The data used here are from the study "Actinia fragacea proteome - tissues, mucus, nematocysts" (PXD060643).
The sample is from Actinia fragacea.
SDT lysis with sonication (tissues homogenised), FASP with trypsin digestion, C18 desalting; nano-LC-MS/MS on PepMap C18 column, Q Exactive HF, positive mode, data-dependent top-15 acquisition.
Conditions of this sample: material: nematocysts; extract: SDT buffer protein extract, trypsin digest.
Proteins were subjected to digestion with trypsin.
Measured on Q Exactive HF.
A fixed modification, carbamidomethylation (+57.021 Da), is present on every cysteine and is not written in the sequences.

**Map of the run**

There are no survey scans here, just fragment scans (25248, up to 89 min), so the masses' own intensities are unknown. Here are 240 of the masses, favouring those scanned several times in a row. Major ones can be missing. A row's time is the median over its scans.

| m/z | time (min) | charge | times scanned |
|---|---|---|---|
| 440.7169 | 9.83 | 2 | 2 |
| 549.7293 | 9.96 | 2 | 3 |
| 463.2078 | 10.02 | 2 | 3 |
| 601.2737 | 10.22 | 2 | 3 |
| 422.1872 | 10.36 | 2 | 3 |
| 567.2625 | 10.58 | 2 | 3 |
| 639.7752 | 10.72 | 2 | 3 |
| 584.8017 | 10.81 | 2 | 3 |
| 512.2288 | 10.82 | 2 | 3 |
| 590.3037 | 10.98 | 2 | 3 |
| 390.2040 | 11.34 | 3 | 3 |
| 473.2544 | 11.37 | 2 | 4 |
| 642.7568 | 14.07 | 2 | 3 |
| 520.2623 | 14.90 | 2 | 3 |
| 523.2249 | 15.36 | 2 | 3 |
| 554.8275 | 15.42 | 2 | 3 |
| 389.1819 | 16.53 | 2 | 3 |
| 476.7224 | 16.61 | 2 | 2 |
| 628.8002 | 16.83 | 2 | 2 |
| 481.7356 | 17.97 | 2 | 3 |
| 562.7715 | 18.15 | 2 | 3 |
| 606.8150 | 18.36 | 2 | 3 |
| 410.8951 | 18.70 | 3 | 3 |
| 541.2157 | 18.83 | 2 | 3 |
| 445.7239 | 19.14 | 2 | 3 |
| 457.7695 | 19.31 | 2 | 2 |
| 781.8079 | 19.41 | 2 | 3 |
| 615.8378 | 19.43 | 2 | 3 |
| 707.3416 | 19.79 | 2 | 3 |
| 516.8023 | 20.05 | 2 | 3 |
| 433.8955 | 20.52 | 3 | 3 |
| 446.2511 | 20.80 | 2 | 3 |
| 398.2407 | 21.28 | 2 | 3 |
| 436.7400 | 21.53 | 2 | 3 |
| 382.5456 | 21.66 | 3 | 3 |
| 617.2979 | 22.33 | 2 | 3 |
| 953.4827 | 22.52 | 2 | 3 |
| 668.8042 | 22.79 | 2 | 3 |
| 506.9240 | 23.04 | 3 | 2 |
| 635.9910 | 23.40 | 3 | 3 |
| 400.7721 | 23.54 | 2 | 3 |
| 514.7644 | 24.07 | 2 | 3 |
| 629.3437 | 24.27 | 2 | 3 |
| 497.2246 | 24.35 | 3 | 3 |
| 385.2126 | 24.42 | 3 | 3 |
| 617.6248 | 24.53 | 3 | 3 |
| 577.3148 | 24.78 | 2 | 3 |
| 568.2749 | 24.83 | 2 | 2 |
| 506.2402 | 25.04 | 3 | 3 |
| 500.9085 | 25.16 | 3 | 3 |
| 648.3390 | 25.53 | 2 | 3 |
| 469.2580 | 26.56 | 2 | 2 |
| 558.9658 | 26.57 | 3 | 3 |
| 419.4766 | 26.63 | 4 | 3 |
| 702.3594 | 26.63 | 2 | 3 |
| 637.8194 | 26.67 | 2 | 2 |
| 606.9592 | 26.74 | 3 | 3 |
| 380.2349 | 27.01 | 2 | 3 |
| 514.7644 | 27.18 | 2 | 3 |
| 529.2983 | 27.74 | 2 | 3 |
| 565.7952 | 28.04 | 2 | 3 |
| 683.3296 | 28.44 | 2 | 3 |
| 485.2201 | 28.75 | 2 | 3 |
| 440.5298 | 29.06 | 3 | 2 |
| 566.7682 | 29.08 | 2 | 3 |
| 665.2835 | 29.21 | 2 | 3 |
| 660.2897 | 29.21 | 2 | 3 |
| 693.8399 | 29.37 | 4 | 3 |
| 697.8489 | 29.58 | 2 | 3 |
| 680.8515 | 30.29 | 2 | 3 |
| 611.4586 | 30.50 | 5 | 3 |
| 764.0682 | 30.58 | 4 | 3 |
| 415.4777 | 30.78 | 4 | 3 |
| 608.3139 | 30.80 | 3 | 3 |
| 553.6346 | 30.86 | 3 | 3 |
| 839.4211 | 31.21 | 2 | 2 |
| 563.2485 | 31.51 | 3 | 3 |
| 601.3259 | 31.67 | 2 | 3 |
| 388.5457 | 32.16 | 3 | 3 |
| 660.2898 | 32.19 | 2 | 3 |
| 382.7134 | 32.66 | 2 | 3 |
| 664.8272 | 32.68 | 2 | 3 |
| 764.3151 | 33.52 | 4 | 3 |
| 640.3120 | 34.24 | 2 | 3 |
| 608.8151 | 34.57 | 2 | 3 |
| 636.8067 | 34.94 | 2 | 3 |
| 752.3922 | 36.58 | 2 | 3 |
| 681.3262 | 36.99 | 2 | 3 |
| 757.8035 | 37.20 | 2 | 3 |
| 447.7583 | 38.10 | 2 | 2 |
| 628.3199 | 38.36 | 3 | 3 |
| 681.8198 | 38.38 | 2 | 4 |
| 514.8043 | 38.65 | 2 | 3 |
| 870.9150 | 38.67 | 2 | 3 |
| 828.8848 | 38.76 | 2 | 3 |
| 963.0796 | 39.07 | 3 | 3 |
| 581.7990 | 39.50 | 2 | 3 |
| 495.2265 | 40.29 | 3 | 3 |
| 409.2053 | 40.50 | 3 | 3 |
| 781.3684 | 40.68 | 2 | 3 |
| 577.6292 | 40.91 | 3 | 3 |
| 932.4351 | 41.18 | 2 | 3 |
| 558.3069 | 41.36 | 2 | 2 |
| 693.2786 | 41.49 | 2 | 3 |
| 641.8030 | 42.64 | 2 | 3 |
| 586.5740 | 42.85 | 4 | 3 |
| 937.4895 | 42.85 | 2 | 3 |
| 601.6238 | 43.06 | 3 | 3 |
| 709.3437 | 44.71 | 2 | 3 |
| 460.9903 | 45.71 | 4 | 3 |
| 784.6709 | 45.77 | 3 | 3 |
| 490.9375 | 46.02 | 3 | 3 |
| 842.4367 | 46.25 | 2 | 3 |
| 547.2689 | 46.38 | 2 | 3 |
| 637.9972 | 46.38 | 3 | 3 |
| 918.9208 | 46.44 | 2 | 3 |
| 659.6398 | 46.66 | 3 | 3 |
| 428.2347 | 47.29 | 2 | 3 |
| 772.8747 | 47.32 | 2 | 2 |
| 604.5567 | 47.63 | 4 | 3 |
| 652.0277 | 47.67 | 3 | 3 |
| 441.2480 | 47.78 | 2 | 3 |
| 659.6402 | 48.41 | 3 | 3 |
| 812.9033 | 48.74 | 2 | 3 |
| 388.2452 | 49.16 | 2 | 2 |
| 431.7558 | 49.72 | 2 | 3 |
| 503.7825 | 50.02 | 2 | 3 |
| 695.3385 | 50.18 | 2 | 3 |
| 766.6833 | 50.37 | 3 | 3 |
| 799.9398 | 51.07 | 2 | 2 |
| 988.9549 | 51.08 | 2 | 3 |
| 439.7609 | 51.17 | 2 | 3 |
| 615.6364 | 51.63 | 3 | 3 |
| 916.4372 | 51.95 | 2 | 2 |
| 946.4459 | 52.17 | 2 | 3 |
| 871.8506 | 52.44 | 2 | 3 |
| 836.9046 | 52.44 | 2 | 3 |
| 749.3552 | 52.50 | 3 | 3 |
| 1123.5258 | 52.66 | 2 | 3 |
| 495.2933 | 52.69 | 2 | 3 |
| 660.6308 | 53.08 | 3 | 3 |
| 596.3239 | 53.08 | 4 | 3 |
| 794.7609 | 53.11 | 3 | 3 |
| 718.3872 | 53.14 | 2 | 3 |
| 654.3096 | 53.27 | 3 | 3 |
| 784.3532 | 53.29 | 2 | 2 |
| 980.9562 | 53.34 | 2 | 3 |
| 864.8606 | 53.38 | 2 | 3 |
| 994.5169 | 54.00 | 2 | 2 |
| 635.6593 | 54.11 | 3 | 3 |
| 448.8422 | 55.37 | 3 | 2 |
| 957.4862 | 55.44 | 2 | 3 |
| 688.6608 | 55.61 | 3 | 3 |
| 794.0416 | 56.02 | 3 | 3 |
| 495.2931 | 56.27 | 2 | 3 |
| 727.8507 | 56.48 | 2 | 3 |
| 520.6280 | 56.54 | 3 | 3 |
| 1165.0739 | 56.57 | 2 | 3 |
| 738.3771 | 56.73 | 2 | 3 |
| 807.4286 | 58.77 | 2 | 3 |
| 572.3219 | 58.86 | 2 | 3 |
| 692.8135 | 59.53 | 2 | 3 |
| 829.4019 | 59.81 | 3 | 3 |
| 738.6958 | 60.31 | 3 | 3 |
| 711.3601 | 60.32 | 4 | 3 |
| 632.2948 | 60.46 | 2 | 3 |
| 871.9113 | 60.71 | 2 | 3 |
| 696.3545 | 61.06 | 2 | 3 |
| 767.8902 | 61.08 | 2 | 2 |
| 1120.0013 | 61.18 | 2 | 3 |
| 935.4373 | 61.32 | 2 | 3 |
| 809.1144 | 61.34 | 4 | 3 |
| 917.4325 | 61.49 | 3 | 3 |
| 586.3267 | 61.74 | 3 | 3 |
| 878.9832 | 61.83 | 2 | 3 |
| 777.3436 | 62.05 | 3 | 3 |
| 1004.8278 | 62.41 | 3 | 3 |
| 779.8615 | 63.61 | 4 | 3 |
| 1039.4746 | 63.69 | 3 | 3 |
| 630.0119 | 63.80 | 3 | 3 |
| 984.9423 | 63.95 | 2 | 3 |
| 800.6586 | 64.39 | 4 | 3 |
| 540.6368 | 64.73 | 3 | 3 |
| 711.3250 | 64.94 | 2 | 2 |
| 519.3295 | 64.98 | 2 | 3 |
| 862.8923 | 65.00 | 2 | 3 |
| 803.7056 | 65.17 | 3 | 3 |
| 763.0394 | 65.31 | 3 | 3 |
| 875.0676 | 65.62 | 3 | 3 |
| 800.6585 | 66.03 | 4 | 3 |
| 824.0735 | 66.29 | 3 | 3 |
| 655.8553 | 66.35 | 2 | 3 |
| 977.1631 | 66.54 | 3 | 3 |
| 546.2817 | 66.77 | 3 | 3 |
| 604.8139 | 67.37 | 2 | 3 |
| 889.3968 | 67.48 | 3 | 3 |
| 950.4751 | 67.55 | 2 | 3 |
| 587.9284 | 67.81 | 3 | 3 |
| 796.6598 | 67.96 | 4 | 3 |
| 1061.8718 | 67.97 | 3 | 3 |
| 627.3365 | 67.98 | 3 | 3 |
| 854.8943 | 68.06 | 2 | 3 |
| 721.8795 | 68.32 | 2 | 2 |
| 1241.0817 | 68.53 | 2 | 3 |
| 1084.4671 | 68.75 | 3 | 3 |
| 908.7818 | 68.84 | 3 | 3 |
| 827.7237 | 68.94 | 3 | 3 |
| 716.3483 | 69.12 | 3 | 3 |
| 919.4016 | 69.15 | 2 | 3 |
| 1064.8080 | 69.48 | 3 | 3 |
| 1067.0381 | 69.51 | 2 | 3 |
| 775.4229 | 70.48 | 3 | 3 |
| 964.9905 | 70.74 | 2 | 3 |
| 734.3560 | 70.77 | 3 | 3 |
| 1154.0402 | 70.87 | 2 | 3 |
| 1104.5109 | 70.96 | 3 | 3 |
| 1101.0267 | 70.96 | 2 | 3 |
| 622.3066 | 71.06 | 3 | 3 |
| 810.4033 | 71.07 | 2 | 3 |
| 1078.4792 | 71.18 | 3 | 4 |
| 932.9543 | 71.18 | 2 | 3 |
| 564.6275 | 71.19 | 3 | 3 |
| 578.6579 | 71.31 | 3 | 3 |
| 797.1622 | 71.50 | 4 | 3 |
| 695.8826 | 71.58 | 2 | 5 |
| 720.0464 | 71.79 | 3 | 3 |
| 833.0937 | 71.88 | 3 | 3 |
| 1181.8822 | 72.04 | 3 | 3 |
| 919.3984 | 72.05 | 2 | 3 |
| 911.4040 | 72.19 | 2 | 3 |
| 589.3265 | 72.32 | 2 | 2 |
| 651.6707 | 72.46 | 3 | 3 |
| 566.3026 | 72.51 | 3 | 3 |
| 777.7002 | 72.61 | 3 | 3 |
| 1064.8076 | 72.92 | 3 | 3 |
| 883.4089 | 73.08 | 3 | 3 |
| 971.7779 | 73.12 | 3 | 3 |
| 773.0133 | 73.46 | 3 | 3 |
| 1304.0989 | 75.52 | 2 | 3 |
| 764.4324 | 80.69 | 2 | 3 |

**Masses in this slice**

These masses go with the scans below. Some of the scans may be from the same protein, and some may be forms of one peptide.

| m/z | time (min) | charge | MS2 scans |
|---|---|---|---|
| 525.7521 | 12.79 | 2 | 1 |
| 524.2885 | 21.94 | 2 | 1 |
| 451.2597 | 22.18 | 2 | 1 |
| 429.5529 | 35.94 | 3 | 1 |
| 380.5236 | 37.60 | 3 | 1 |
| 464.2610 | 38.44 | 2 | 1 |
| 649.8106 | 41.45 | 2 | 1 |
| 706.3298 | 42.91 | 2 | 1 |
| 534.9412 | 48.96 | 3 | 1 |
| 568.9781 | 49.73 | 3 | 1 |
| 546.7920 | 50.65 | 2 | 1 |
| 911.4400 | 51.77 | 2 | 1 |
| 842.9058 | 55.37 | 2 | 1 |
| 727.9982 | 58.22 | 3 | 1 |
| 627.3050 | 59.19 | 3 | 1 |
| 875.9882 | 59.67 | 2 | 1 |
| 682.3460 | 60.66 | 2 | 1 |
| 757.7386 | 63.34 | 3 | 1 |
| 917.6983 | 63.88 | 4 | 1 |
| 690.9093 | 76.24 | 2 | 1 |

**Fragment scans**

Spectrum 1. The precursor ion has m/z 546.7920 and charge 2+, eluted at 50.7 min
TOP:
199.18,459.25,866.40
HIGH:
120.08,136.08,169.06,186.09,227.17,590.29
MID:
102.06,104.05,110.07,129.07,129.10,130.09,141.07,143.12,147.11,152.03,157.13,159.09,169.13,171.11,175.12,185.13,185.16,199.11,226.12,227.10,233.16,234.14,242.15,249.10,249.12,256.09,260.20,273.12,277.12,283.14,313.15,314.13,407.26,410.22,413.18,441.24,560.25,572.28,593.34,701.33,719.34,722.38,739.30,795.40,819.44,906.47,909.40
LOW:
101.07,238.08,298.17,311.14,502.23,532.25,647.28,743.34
What each peak is: 101.07 (imm Q), 102.06 (imm E), 104.05 (imm M), 120.08 (imm F), 129.10 (y1-H2O), 130.09 (y1-NH3), 147.11 (y1), 199.18 (a2), 226.12 (int(PQ)), 227.17 (b2), 234.14 (y2), 249.12 (int(FE-CO)), 277.12 (int(FE)), 313.15 (int(PQS)), 441.24 (y4-H2O), 459.25 (y4), 572.28 (y5-H2O), 590.29 (y5), 701.33 (y6-H2O), 719.34 (y6), 866.40 (y7)
Best candidate: LIFEMPQSK [very high, 99%]
Protein: Ras GTPase-activating-like protein IQGAP1 isoform X1 (LOC116297454, A0A6P8IA18, Actinia tenebrosa)

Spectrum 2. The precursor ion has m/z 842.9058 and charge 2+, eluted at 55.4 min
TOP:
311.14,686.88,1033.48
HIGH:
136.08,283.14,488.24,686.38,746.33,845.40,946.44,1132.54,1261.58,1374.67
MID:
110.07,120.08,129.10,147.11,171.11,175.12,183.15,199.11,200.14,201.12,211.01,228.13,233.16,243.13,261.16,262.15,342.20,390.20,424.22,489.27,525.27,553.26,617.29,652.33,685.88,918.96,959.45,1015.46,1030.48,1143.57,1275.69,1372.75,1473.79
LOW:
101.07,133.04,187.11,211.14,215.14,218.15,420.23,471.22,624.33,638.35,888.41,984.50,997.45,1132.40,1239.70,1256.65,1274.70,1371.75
What each peak is: 120.08 (imm F), 136.08 (imm Y), 175.12 (y1), 187.11 (int(VS)), 201.12 (int(TV)), 215.14 (int(LE-CO)), 233.16 (int(FL-CO)), 243.13 (int(LE)), 261.16 (int(FL)), 262.15 (y2), 283.14 (a2), 311.14 (b2), 342.20 (int(LEV)), 390.20 (int(FLE)), 424.22 (b3), 471.22 (y4-NH3), 488.24 (y4), 489.27 (int(FLEV)), 525.27 (a4), 553.26 (b4), 617.29 (y5), 624.33 (a5), 652.33 (b5), 746.33 (y6), 845.40 (y7), 946.44 (y8), 1015.46 (y9-H2O), 1033.48 (y9), 1132.54 (y10), 1261.58 (y11), 1374.67 (y12)
Best candidate: YFLEVSTVEEPESR [very high, 99%]
Protein: Ras GTPase-activating-like protein IQGAP1 isoform X1 (LOC116297454, A0A6P8IA18, Actinia tenebrosa)

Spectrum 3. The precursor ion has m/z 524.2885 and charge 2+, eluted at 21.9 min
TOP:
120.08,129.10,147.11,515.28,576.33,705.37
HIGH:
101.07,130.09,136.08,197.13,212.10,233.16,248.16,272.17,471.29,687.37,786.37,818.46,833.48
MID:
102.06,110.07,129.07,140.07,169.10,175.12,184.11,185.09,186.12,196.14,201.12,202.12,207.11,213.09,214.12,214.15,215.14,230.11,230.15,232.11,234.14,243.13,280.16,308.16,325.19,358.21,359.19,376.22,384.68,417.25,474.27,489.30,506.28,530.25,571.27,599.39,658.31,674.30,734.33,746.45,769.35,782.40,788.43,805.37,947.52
What each peak is: 101.07 (a1), 102.06 (imm E), 129.10 (y1-H2O), 130.09 (y1-NH3), 147.11 (y1), 197.13 (int(TL-H2O)), 201.12 (int(SL)), 202.12 (a2), 212.10 (b2-H2O), 213.09 (b2-NH3), 215.14 (int(TL)), 230.11 (b2), 230.15 (y2-H2O), 243.13 (int(LE)), 248.16 (y2), 325.19 (b3-H2O), 358.21 (y3-H2O), 359.19 (y3-NH3), 376.22 (y3), 471.29 (y4-H2O), 489.30 (y4), 515.28 (precursor-H2O++), 576.33 (y5), 687.37 (y6-H2O), 705.37 (y6), 782.40 (b7-H2O), 818.46 (y7)
Best candidate: QTLESLQTK [very high, 99%]
Protein: Ras GTPase-activating-like protein IQGAP1 isoform X1 (LOC116297454, A0A6P8IA18, Actinia tenebrosa)

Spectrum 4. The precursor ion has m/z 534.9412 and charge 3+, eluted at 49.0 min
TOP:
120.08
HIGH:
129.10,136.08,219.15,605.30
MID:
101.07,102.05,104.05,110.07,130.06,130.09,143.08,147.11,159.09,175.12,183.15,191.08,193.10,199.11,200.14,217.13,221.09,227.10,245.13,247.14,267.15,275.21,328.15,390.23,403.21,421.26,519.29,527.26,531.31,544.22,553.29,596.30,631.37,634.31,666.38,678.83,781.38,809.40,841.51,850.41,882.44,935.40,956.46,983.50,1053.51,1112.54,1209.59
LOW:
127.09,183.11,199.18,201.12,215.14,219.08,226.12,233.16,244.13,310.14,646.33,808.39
What each peak is: 102.05 (imm E), 120.08 (imm F), 129.10 (y1-H2O), 130.09 (y1-NH3), 136.08 (imm Y), 147.11 (y1), 199.11 (int(PE-CO)), 217.13 (int(FP-CO)), 219.15 (a2), 227.10 (int(PE)), 244.13 (int(DK)), 245.13 (int(FP)), 247.14 (b2), 275.21 (y2), 310.14 (int(PET-H2O)), 328.15 (int(PET)), 390.23 (y3), 544.22 (int(PETTD)), 553.29 (y4), 596.30 (y10-H2O++), 605.30 (y10++), 666.38 (y5), 678.83 (y11++), 983.50 (y8), 1112.54 (y9), 1209.59 (y10)
Best candidate: VFFPETTDIYDKK [very high, 99%]
Protein: Ras GTPase-activating-like protein IQGAP1 isoform X1 (LOC116297454, A0A6P8IA18, Actinia tenebrosa)
Probably co-isolated: SMQGFPFYDKPMR, 3+, precursor 535.25. Ions: 175.12 (y1), 219.08 (b2), 403.21 (y3), 531.31 (y4), 646.33 (y5), 809.40 (y6), 956.46 (y7), 1053.51 (y8)

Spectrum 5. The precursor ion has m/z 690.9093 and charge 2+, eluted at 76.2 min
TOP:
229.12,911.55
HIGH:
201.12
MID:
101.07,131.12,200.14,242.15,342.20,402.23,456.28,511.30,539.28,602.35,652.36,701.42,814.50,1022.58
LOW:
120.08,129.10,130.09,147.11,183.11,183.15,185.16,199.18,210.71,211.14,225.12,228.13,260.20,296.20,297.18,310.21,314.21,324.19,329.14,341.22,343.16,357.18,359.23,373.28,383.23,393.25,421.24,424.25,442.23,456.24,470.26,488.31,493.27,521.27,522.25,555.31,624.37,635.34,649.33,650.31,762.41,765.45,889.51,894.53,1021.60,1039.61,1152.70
What each peak is: 101.07 (imm Q), 129.10 (y1-H2O), 130.09 (y1-NH3), 147.11 (y1), 183.15 (int(PL-CO)), 201.12 (a2), 211.14 (int(PL)), 229.12 (b2), 242.15 (int(LQ)), 260.20 (y2), 310.21 (int(PLV)), 314.21 (a3), 324.19 (b3-H2O), 329.14 (int(VND)), 342.20 (b3), 343.16 (int(NDI)), 373.28 (y3), 424.25 (int(PLVN)), 442.23 (int(LVND)), 456.24 (int(NDIL)), 456.28 (y8++), 470.26 (b4), 488.31 (y4), 511.30 (y9-H2O++), 539.28 (int(PLVND)), 602.35 (y5), 652.36 (int(PLVNDI)), 701.42 (y6), 814.50 (y7), 894.53 (y8-NH3), 911.55 (y8), 1021.60 (y9-H2O), 1022.58 (y9-NH3), 1039.61 (y9), 1152.70 (y10)
Best candidate: DLLQPLVNDILK [very high, 99%]
Protein: Ras GTPase-activating-like protein IQGAP1 isoform X1 (LOC116297454, A0A6P8IA18, Actinia tenebrosa)

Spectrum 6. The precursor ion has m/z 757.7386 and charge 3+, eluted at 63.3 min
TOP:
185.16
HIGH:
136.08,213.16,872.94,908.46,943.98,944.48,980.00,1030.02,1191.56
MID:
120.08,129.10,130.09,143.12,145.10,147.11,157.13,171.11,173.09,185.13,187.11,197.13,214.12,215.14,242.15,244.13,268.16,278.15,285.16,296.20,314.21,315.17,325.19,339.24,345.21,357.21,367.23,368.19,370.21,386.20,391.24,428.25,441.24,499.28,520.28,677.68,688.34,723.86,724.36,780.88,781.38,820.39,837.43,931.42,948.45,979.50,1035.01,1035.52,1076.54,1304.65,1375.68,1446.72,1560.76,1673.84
What each peak is: 129.10 (y1-H2O), 130.09 (y1-NH3), 145.10 (int(TA-CO)), 147.11 (y1), 157.13 (int(AI-CO)), 173.09 (int(TA)), 185.13 (int(AI)), 185.16 (a2), 197.13 (int(LT-H2O)), 213.16 (b2), 214.12 (int(AAA)), 215.14 (int(LT)), 244.13 (int(DK)), 278.15 (y2), 285.16 (int(AAAA)), 296.20 (b3-H2O), 314.21 (b3), 315.17 (int(TAAA)), 357.21 (int(IDK)), 367.23 (b4-H2O), 370.21 (int(AAIN)), 391.24 (y3), 428.25 (int(AIDK)), 520.28 (y4), 688.34 (y12++), 723.86 (y13++), 724.36 (y13++ isotope), 780.88 (y14++), 781.38 (y14++ isotope), 820.39 (y7), 837.43 (y15++), 872.94 (y16++), 908.46 (y17++), 931.42 (y8-NH3), 943.98 (y18++), 944.48 (y18++ isotope), 948.45 (y8), 979.50 (y19++), 980.00 (y19++ isotope), 1030.02 (y20++), 1076.54 (y9), 1191.56 (y10), 1304.65 (y11), 1375.68 (y12), 1446.72 (y13), 1560.76 (y14), 1673.84 (y15)
Best candidate: VLTAAAAINAAIDKQNADELMK [very high, 99%]
Protein: Ras GTPase-activating-like protein IQGAP1 isoform X1 (LOC116297454, A0A6P8IA18, Actinia tenebrosa)

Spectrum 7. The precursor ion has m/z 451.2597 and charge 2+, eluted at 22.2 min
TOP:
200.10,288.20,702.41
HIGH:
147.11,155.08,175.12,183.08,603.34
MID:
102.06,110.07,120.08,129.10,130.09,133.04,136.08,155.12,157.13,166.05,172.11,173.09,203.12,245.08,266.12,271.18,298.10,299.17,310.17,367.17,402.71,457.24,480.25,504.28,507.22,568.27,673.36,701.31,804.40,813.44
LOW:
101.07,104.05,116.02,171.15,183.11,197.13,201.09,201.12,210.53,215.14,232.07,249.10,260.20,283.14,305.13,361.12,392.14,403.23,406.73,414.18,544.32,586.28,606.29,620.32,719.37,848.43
What each peak is: 101.07 (imm Q), 172.11 (a2), 175.12 (y1), 183.08 (b2-NH3), 183.11 (int(VT-H2O)), 200.10 (b2), 201.12 (int(VT)), 271.18 (a3), 288.20 (y2), 299.17 (b3), 403.23 (y3), 406.73 (y7-H2O++), 504.28 (y4), 603.34 (y5), 702.41 (y6), 813.44 (y7-NH3)
Best candidate: AQVVTDIR [very high, 99%]
Protein: Ras GTPase-activating-like protein IQGAP1 isoform X1 (LOC116297454, A0A6P8IA18, Actinia tenebrosa)
Probably co-isolated: HQTLCAEIDIHQAHK, 4+, precursor 450.98. Ions: 147.11 (y1), 266.12 (b2), 367.17 (b3), 480.25 (b4), 620.32 (y5), 848.43 (y7)

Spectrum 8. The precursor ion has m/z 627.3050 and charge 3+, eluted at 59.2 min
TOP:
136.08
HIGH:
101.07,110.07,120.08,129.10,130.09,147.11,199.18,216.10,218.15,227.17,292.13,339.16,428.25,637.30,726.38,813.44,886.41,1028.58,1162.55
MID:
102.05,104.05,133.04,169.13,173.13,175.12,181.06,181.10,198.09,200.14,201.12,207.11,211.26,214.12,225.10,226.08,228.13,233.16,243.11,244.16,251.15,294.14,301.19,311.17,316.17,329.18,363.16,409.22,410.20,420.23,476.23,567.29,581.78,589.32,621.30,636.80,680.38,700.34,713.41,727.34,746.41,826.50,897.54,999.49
What each peak is: 101.07 (a1), 102.05 (imm E), 110.07 (imm H), 129.10 (y1-H2O), 130.09 (y1-NH3), 133.04 (imm C(cam)), 136.08 (imm Y), 147.11 (y1), 200.14 (y2-H2O), 201.12 (y2-NH3), 218.15 (y2), 225.10 (b2-H2O), 226.08 (b2-NH3), 228.13 (int(NL)), 243.11 (b2), 251.15 (int(HL)), 292.13 (int(YQ)), 329.18 (y3-H2O), 339.16 (b3-NH3), 363.16 (int(AYQ)), 409.22 (b4-H2O), 410.20 (b4-NH3), 476.23 (y4), 581.78 (y9++), 589.32 (y5), 621.30 (precursor-H2O+++), 636.80 (y10-H2O++), 637.30 (b10-H2O++), 700.34 (b6-H2O), 726.38 (y6), 727.34 (y11++), 886.41 (y7), 999.49 (y8), 1162.55 (y9)
Best candidate: QNLAYQYLCHLEEAK [very high, 99%]
Protein: Ras GTPase-activating-like protein IQGAP1 isoform X1 (LOC116297454, A0A6P8IA18, Actinia tenebrosa)

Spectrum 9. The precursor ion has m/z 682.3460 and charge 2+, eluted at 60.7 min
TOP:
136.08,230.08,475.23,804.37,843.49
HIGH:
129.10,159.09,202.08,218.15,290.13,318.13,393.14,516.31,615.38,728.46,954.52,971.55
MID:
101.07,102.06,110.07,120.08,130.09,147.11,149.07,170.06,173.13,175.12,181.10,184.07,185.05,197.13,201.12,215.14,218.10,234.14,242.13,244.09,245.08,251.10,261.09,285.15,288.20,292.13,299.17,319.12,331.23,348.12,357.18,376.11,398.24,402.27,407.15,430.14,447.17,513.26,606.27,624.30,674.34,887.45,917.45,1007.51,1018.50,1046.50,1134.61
What each peak is: 101.07 (imm Q), 129.10 (y1-H2O), 130.09 (y1-NH3), 136.08 (imm Y), 147.11 (y1), 201.12 (y2-NH3), 202.08 (a2), 218.15 (y2), 230.08 (b2), 244.09 (int(QD)), 285.15 (int(VNA)), 292.13 (int(YQ)), 299.17 (int(NAI)), 331.23 (y3), 357.18 (int(QDI)), 376.11 (b3-NH3), 393.14 (b3), 398.24 (int(IVNA)), 402.27 (y4), 407.15 (int(DYQ)), 516.31 (y5), 615.38 (y6), 728.46 (y7), 843.49 (y8), 954.52 (y9-NH3), 971.55 (y9), 1134.61 (y10)
Best candidate: NDYQDIVNAIAK [very high, 99%]
Protein: Ras GTPase-activating-like protein IQGAP1 isoform X1 (LOC116297454, A0A6P8IA18, Actinia tenebrosa)

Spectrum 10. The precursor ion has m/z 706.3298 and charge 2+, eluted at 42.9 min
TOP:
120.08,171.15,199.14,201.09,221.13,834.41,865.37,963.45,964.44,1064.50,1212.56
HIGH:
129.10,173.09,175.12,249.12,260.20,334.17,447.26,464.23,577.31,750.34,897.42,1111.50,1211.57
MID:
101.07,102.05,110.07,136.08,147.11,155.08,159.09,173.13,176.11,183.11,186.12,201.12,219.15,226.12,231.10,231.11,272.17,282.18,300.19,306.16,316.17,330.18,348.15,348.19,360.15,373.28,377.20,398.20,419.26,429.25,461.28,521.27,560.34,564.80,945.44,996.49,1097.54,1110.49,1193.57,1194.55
What each peak is: 101.07 (imm Q), 102.05 (imm E), 120.08 (imm F), 173.09 (a2), 175.12 (y1), 201.09 (b2), 306.16 (y2), 348.15 (b3), 377.20 (y3), 464.23 (y4), 577.31 (y5), 834.41 (y7), 945.44 (y8-H2O), 963.45 (y8), 1064.50 (y9), 1193.57 (y10-H2O), 1211.57 (y10)
Best candidate: AEFTEEQISAMR [very high, 99%]
Protein: Ras GTPase-activating-like protein IQGAP1 isoform X1 (LOC116297454, A0A6P8IA18, Actinia tenebrosa)
Probably co-isolated: VVTFVDNDCTLK, 2+, precursor 705.85. Ions: 147.11 (y1), 199.14 (b2), 260.20 (y2), 300.19 (b3), 447.26 (b4), 521.27 (y4), 750.34 (y6), 865.37 (y7), 964.44 (y8), 1111.50 (y9), 1212.56 (y10)

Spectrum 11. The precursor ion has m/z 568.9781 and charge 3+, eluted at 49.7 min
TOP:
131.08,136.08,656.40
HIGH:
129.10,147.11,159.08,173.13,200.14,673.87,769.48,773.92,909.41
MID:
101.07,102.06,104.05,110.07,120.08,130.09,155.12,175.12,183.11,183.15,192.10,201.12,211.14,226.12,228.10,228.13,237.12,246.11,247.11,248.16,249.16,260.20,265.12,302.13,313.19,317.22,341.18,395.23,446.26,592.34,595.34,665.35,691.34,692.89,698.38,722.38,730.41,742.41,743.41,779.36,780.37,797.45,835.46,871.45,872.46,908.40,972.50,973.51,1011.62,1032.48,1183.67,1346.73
What each peak is: 102.06 (imm E), 129.10 (y1-H2O), 130.09 (y1-NH3), 131.08 (a2), 136.08 (imm Y), 147.11 (y1), 159.08 (b2), 173.13 (int(SI-CO)), 183.11 (int(SI-H2O)), 183.15 (int(LP-CO)), 201.12 (int(SI)), 211.14 (int(LP)), 228.10 (b3-H2O), 246.11 (b3), 260.20 (y2), 317.22 (y3), 341.18 (b4-H2O), 446.26 (y4), 592.34 (y11++), 656.40 (y6), 665.35 (y12-NH3++), 673.87 (y12++), 730.41 (y13++), 769.48 (y7), 773.92 (y14++), 1011.62 (y9), 1183.67 (y11), 1346.73 (y12)
Best candidate: SASIYGDNKLPLEGLK [very high, 99%]
Protein: Ras GTPase-activating-like protein IQGAP1 isoform X1 (LOC116297454, A0A6P8IA18, Actinia tenebrosa)

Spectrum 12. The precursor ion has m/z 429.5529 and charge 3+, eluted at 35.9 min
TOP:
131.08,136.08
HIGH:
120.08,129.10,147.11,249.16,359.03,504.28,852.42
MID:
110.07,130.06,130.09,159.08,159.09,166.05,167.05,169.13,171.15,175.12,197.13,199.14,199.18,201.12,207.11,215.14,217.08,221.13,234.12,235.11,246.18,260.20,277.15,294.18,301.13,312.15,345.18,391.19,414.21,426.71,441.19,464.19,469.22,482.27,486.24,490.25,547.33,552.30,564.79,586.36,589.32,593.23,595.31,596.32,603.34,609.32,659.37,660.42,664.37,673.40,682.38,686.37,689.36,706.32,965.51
What each peak is: 110.07 (imm H), 129.10 (y1-H2O), 130.09 (y1-NH3), 131.08 (a2), 136.08 (imm Y), 147.11 (y1), 159.08 (b2), 260.20 (y2), 345.18 (y5++), 414.21 (int(LYH)), 426.71 (y6++), 464.19 (int(YHY)), 552.30 (y4), 564.79 (y8++), 593.23 (int(YHYE)), 689.36 (y5), 852.42 (y6), 965.51 (y7)
Best candidate: SAYLYHYELK [very high, 99%]
Protein: Ras GTPase-activating-like protein IQGAP1 isoform X1 (LOC116297454, A0A6P8IA18, Actinia tenebrosa)

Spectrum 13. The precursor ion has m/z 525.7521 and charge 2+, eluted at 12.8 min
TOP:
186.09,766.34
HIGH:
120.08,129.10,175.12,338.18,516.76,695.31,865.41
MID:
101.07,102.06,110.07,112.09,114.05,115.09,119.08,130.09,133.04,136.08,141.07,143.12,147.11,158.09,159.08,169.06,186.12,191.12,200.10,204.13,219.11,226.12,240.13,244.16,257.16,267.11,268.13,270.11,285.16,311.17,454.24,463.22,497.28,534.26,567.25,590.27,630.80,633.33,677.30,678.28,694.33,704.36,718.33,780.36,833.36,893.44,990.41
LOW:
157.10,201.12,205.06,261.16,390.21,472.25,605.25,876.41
What each peak is: 101.07 (imm Q), 112.09 (imm R-NH3), 136.08 (imm Y), 158.09 (a2), 169.06 (b2-NH3), 175.12 (y1), 186.09 (b2), 200.10 (int(AQ)), 257.16 (a3), 268.13 (b3-NH3), 285.16 (b3), 338.18 (y2), 567.25 (y4), 677.30 (y5-H2O), 678.28 (y5-NH3), 695.31 (y5), 766.34 (y6), 865.41 (y7)
Best candidate: ANVAQNDYR [very high, 99%]
Protein: Ras GTPase-activating-like protein IQGAP1 isoform X1 (LOC116297454, A0A6P8IA18, Actinia tenebrosa)

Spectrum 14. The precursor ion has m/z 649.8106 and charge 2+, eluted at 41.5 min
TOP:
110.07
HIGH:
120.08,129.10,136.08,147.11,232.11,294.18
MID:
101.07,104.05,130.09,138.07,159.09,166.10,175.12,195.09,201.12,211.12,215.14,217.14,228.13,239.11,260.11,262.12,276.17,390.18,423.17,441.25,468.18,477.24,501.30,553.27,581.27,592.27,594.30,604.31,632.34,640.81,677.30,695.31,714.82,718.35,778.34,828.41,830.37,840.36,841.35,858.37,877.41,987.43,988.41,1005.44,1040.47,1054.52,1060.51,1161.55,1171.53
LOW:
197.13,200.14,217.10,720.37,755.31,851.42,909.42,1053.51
What each peak is: 110.07 (imm H), 120.08 (imm F), 129.10 (y1-H2O), 130.09 (y1-NH3), 136.08 (imm Y), 147.11 (y1), 200.14 (int(NI-CO)), 211.12 (a2), 228.13 (int(NI)), 239.11 (b2), 276.17 (y2-H2O), 294.18 (y2), 441.25 (y3), 468.18 (b4), 553.27 (a5), 581.27 (b5), 604.31 (y4), 640.81 (precursor-H2O++), 677.30 (b6-H2O), 695.31 (b6), 718.35 (y5), 830.37 (a7), 840.36 (b7-H2O), 858.37 (b7), 987.43 (b8-H2O), 988.41 (b8-NH3), 1005.44 (b8), 1060.51 (y8), 1161.55 (y9)
Best candidate: HTDNINYFFK [very high, 99%]
Protein: Ras GTPase-activating-like protein IQGAP1 isoform X1 (LOC116297454, A0A6P8IA18, Actinia tenebrosa)

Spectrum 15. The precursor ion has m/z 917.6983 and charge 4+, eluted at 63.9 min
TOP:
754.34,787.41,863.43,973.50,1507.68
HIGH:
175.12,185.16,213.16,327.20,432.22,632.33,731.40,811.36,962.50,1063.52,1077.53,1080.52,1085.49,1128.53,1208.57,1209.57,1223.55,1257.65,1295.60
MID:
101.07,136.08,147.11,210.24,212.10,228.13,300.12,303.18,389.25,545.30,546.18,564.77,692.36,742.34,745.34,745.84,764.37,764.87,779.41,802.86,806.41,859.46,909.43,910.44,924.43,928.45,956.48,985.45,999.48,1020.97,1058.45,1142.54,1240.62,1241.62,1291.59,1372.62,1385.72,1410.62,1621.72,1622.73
What each peak is: 101.07 (imm Q), 136.08 (imm Y), 175.12 (y1), 389.25 (y3), 632.33 (y5), 731.40 (y6), 859.46 (y7), 956.48 (y8-NH3), 973.50 (y8), 985.45 (b17++), 1020.97 (b18++), 1058.45 (b10), 1085.49 (b19++), 1240.62 (y11-NH3), 1257.65 (y11), 1291.59 (b23++)
Best candidate: SPGSDKEEDIYDKYLTQAEIQGNINQVNETIR [high, 90%]
Protein: Ras GTPase-activating-like protein IQGAP1 isoform X1 (LOC116297454, A0A6P8IA18, Actinia tenebrosa)
Probably co-isolated: AYHEQLSVAEITNACFEPANQMVK, 3+, precursor 917.43. Ions: 147.11 (y1), 787.41 (y7), 928.45 (b8), 999.48 (b9), 1063.52 (y9), 1128.53 (b10), 1223.55 (y10), 1241.62 (b11)

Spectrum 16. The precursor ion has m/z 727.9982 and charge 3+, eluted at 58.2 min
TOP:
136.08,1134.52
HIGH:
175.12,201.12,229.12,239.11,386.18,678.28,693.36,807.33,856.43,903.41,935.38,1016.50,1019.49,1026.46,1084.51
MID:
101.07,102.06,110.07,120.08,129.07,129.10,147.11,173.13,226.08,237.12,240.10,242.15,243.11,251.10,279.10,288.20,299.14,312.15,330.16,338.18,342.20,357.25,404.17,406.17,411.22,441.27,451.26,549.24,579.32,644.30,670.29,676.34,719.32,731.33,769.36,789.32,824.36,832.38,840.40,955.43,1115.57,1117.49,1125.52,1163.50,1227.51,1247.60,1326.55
What each peak is: 101.07 (imm Q), 102.06 (imm E), 110.07 (imm H), 120.08 (imm F), 136.08 (imm Y), 175.12 (y1), 201.12 (int(ID-CO)), 229.12 (int(ID)), 239.11 (b2), 242.15 (int(QI)), 243.11 (int(NQ)), 251.10 (int(DY-CO)), 279.10 (int(DY)), 288.20 (y2), 386.18 (b3), 404.17 (b6++), 406.17 (int(YNQ)), 451.26 (y3), 549.24 (b4), 579.32 (y4), 676.34 (y5-NH3), 678.28 (b5), 693.36 (y5), 789.32 (b6-H2O), 807.33 (b6), 856.43 (y6), 935.38 (b7), 1019.49 (y7), 1117.49 (y8-NH3), 1134.52 (y8), 1163.50 (b9), 1247.60 (y9), 1326.55 (b10)
Best candidate: THFYEEQIDYYNQYIR [very high, 99%]
Protein: Ras GTPase-activating-like protein IQGAP1 isoform X1 (LOC116297454, A0A6P8IA18, Actinia tenebrosa)

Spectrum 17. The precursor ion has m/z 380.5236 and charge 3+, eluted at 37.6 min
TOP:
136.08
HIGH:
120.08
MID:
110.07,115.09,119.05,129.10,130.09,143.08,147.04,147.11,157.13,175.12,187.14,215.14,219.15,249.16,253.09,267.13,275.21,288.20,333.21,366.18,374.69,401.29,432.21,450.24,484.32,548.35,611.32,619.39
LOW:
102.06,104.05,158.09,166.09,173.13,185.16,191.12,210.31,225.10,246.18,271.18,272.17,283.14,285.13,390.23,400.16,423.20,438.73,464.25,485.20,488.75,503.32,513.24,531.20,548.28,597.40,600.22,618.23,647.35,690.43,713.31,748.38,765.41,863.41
What each peak is: 104.05 (imm M), 110.07 (imm H), 120.08 (imm F), 129.10 (y1-H2O), 130.09 (y1-NH3), 136.08 (imm Y), 147.11 (y1), 225.10 (int(DH-CO)), 246.18 (y2), 249.16 (a2), 253.09 (int(DH)), 285.13 (int(HF)), 333.21 (y3), 366.18 (y6-NH3++), 374.69 (y6++), 400.16 (int(DHF)), 423.20 (y7-H2O++), 432.21 (y7++), 464.25 (y4), 488.75 (y8++), 513.24 (int(LDHF)), 531.20 (int(DHFM)), 611.32 (y5), 748.38 (y6), 863.41 (y7)
Best candidate: YLDHFMSVK [very high, 99%]
Protein: Ras GTPase-activating-like protein IQGAP1 isoform X1 (LOC116297454, A0A6P8IA18, Actinia tenebrosa)

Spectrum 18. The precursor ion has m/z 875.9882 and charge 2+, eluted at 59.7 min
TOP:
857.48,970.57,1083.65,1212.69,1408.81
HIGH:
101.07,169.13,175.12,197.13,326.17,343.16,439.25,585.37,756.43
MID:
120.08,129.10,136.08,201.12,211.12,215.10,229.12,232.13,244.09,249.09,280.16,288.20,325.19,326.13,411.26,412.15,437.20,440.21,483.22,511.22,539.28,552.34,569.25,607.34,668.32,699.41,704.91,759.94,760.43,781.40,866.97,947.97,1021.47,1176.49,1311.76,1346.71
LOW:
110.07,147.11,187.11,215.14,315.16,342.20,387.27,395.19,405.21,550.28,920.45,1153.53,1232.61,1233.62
What each peak is: 101.07 (imm Q), 169.13 (int(PV-CO)), 175.12 (y1), 187.11 (a2), 197.13 (int(PV)), 201.12 (int(TV)), 215.10 (b2), 215.14 (int(IT)), 229.12 (int(VE)), 244.09 (int(DQ)), 288.20 (y2), 315.16 (a3), 325.19 (int(QPV)), 326.13 (b3-NH3), 326.17 (int(PVE)), 342.20 (int(VEI)), 343.16 (b3), 387.27 (y3), 411.26 (int(PTVI)), 439.25 (int(PVEI)), 440.21 (b4), 539.28 (b5), 552.34 (int(PVEII)), 585.37 (y5), 668.32 (b6), 699.41 (y6), 704.91 (y13++), 756.43 (y7), 759.94 (y14-H2O++), 760.43 (y14-H2O++ isotope), 781.40 (b7), 857.48 (y8), 970.57 (y9), 1083.65 (y10), 1212.69 (y11), 1311.76 (y12), 1408.81 (y13)
Best candidate: VDQPVEIITGNPTVIR [very high, 99%]
Protein: Ras GTPase-activating-like protein IQGAP1 isoform X1 (LOC116297454, A0A6P8IA18, Actinia tenebrosa)

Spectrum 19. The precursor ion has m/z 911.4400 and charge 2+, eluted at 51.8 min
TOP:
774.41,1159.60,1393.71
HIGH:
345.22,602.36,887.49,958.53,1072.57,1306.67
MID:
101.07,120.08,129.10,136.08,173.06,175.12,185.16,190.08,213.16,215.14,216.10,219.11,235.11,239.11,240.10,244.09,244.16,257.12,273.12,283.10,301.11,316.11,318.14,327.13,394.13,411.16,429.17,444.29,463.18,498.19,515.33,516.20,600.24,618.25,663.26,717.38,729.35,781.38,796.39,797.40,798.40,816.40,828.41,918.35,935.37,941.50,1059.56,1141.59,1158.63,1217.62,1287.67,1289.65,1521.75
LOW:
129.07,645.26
What each peak is: 101.07 (imm Q), 120.08 (imm F), 173.06 (b2), 175.12 (y1), 216.10 (int(QS)), 235.11 (int(SF)), 244.09 (int(DQ)), 257.12 (int(QQ)), 273.12 (a3), 283.10 (b3-H2O), 301.11 (b3), 345.22 (y3), 411.16 (b4-H2O), 429.17 (b4), 444.29 (y4), 498.19 (b5-H2O), 515.33 (y5), 516.20 (b5), 602.36 (y6), 645.26 (b6-H2O), 717.38 (y7), 774.41 (y8), 816.40 (y16-H2O++), 887.49 (y9), 918.35 (b9-NH3), 935.37 (b9), 941.50 (y10-NH3), 958.53 (y10), 1072.57 (y11), 1141.59 (y12-H2O), 1159.60 (y12), 1289.65 (y13-NH3), 1306.67 (y13), 1393.71 (y14), 1521.75 (y15)
Best candidate: GDQQSFSNALGDSAVGIR [very high, 99%]
Protein: Ras GTPase-activating-like protein IQGAP1 isoform X1 (LOC116297454, A0A6P8IA18, Actinia tenebrosa)

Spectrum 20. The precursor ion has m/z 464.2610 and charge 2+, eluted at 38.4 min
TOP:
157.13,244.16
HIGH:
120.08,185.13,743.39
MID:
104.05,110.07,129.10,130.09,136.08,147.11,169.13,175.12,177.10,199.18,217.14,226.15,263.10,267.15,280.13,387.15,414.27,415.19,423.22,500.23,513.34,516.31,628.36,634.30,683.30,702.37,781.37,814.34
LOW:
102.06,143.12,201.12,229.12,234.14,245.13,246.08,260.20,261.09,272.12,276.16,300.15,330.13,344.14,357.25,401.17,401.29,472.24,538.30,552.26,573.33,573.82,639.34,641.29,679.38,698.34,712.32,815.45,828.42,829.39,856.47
What each peak is: 129.10 (y1-H2O), 130.09 (y1-NH3), 147.11 (y1), 157.13 (a2), 185.13 (b2), 201.12 (int(LD-CO)), 226.15 (y2-H2O), 229.12 (int(LD)), 244.16 (y2), 272.12 (int(DVG)), 300.15 (b3), 330.13 (int(DDV)), 344.14 (int(LDD)), 357.25 (y3), 387.15 (int(DDVG)), 414.27 (y4), 513.34 (y5), 628.36 (y6), 743.39 (y7), 856.47 (y8)
Best candidate: ALDDVGLPK [very high, 99%]
Protein: Ras GTPase-activating-like protein IQGAP1 isoform X1 (LOC116297454, A0A6P8IA18, Actinia tenebrosa)

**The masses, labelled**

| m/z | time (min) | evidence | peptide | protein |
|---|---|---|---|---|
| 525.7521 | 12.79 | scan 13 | ANVAQNDYR | Ras GTPase-activating-like protein IQGAP1 isoform X1 (A0A6P8IA18) |
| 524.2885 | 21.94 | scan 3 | QTLESLQTK | Ras GTPase-activating-like protein IQGAP1 isoform X1 (A0A6P8IA18) |
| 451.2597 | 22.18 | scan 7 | AQVVTDIR | Ras GTPase-activating-like protein IQGAP1 isoform X1 (A0A6P8IA18) |
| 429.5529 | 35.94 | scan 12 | SAYLYHYELK | Ras GTPase-activating-like protein IQGAP1 isoform X1 (A0A6P8IA18) |
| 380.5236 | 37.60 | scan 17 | YLDHFMSVK | Ras GTPase-activating-like protein IQGAP1 isoform X1 (A0A6P8IA18) |
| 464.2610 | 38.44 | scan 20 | ALDDVGLPK | Ras GTPase-activating-like protein IQGAP1 isoform X1 (A0A6P8IA18) |
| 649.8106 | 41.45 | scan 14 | HTDNINYFFK | Ras GTPase-activating-like protein IQGAP1 isoform X1 (A0A6P8IA18) |
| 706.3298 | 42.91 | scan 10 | AEFTEEQISAMR | Ras GTPase-activating-like protein IQGAP1 isoform X1 (A0A6P8IA18) |
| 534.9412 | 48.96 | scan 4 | VFFPETTDIYDKK | Ras GTPase-activating-like protein IQGAP1 isoform X1 (A0A6P8IA18) |
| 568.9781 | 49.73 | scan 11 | SASIYGDNKLPLEGLK | Ras GTPase-activating-like protein IQGAP1 isoform X1 (A0A6P8IA18) |
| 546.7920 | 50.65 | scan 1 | LIFEMPQSK | Ras GTPase-activating-like protein IQGAP1 isoform X1 (A0A6P8IA18) |
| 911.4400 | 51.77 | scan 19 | GDQQSFSNALGDSAVGIR | Ras GTPase-activating-like protein IQGAP1 isoform X1 (A0A6P8IA18) |
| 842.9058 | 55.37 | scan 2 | YFLEVSTVEEPESR | Ras GTPase-activating-like protein IQGAP1 isoform X1 (A0A6P8IA18) |
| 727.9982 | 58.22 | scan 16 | THFYEEQIDYYNQYIR | Ras GTPase-activating-like protein IQGAP1 isoform X1 (A0A6P8IA18) |
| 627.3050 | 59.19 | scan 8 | QNLAYQYLCHLEEAK | Ras GTPase-activating-like protein IQGAP1 isoform X1 (A0A6P8IA18) |
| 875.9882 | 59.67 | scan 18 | VDQPVEIITGNPTVIR | Ras GTPase-activating-like protein IQGAP1 isoform X1 (A0A6P8IA18) |
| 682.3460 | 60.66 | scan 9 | NDYQDIVNAIAK | Ras GTPase-activating-like protein IQGAP1 isoform X1 (A0A6P8IA18) |
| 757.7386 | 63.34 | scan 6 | VLTAAAAINAAIDKQNADELMK | Ras GTPase-activating-like protein IQGAP1 isoform X1 (A0A6P8IA18) |
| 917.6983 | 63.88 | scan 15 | SPGSDKEEDIYDKYLTQAEIQGNINQVNETIR | Ras GTPase-activating-like protein IQGAP1 isoform X1 (A0A6P8IA18) |
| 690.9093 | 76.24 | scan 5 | DLLQPLVNDILK | Ras GTPase-activating-like protein IQGAP1 isoform X1 (A0A6P8IA18) |

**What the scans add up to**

- Scans 1, 2, 3, 4, 5, 6, 7, 8, 9, 10, 11, 12, 13, 14, 15, 16, 17, 18, 19 and 20: 20 peptides of Ras GTPase-activating-like protein IQGAP1 isoform X1 (LOC116297454, A0A6P8IA18, Actinia tenebrosa). These scans cover residues 40-54, 115-146, 178-189, 280-311, 441-450, 471-492, 512-520, 655-672, 865-873, 911-918, 1002-1010, 1051-1066, 1083-1094, 1309-1322, 1486-1501, 1521-1532 and 1553-1577 of its 1705 residues.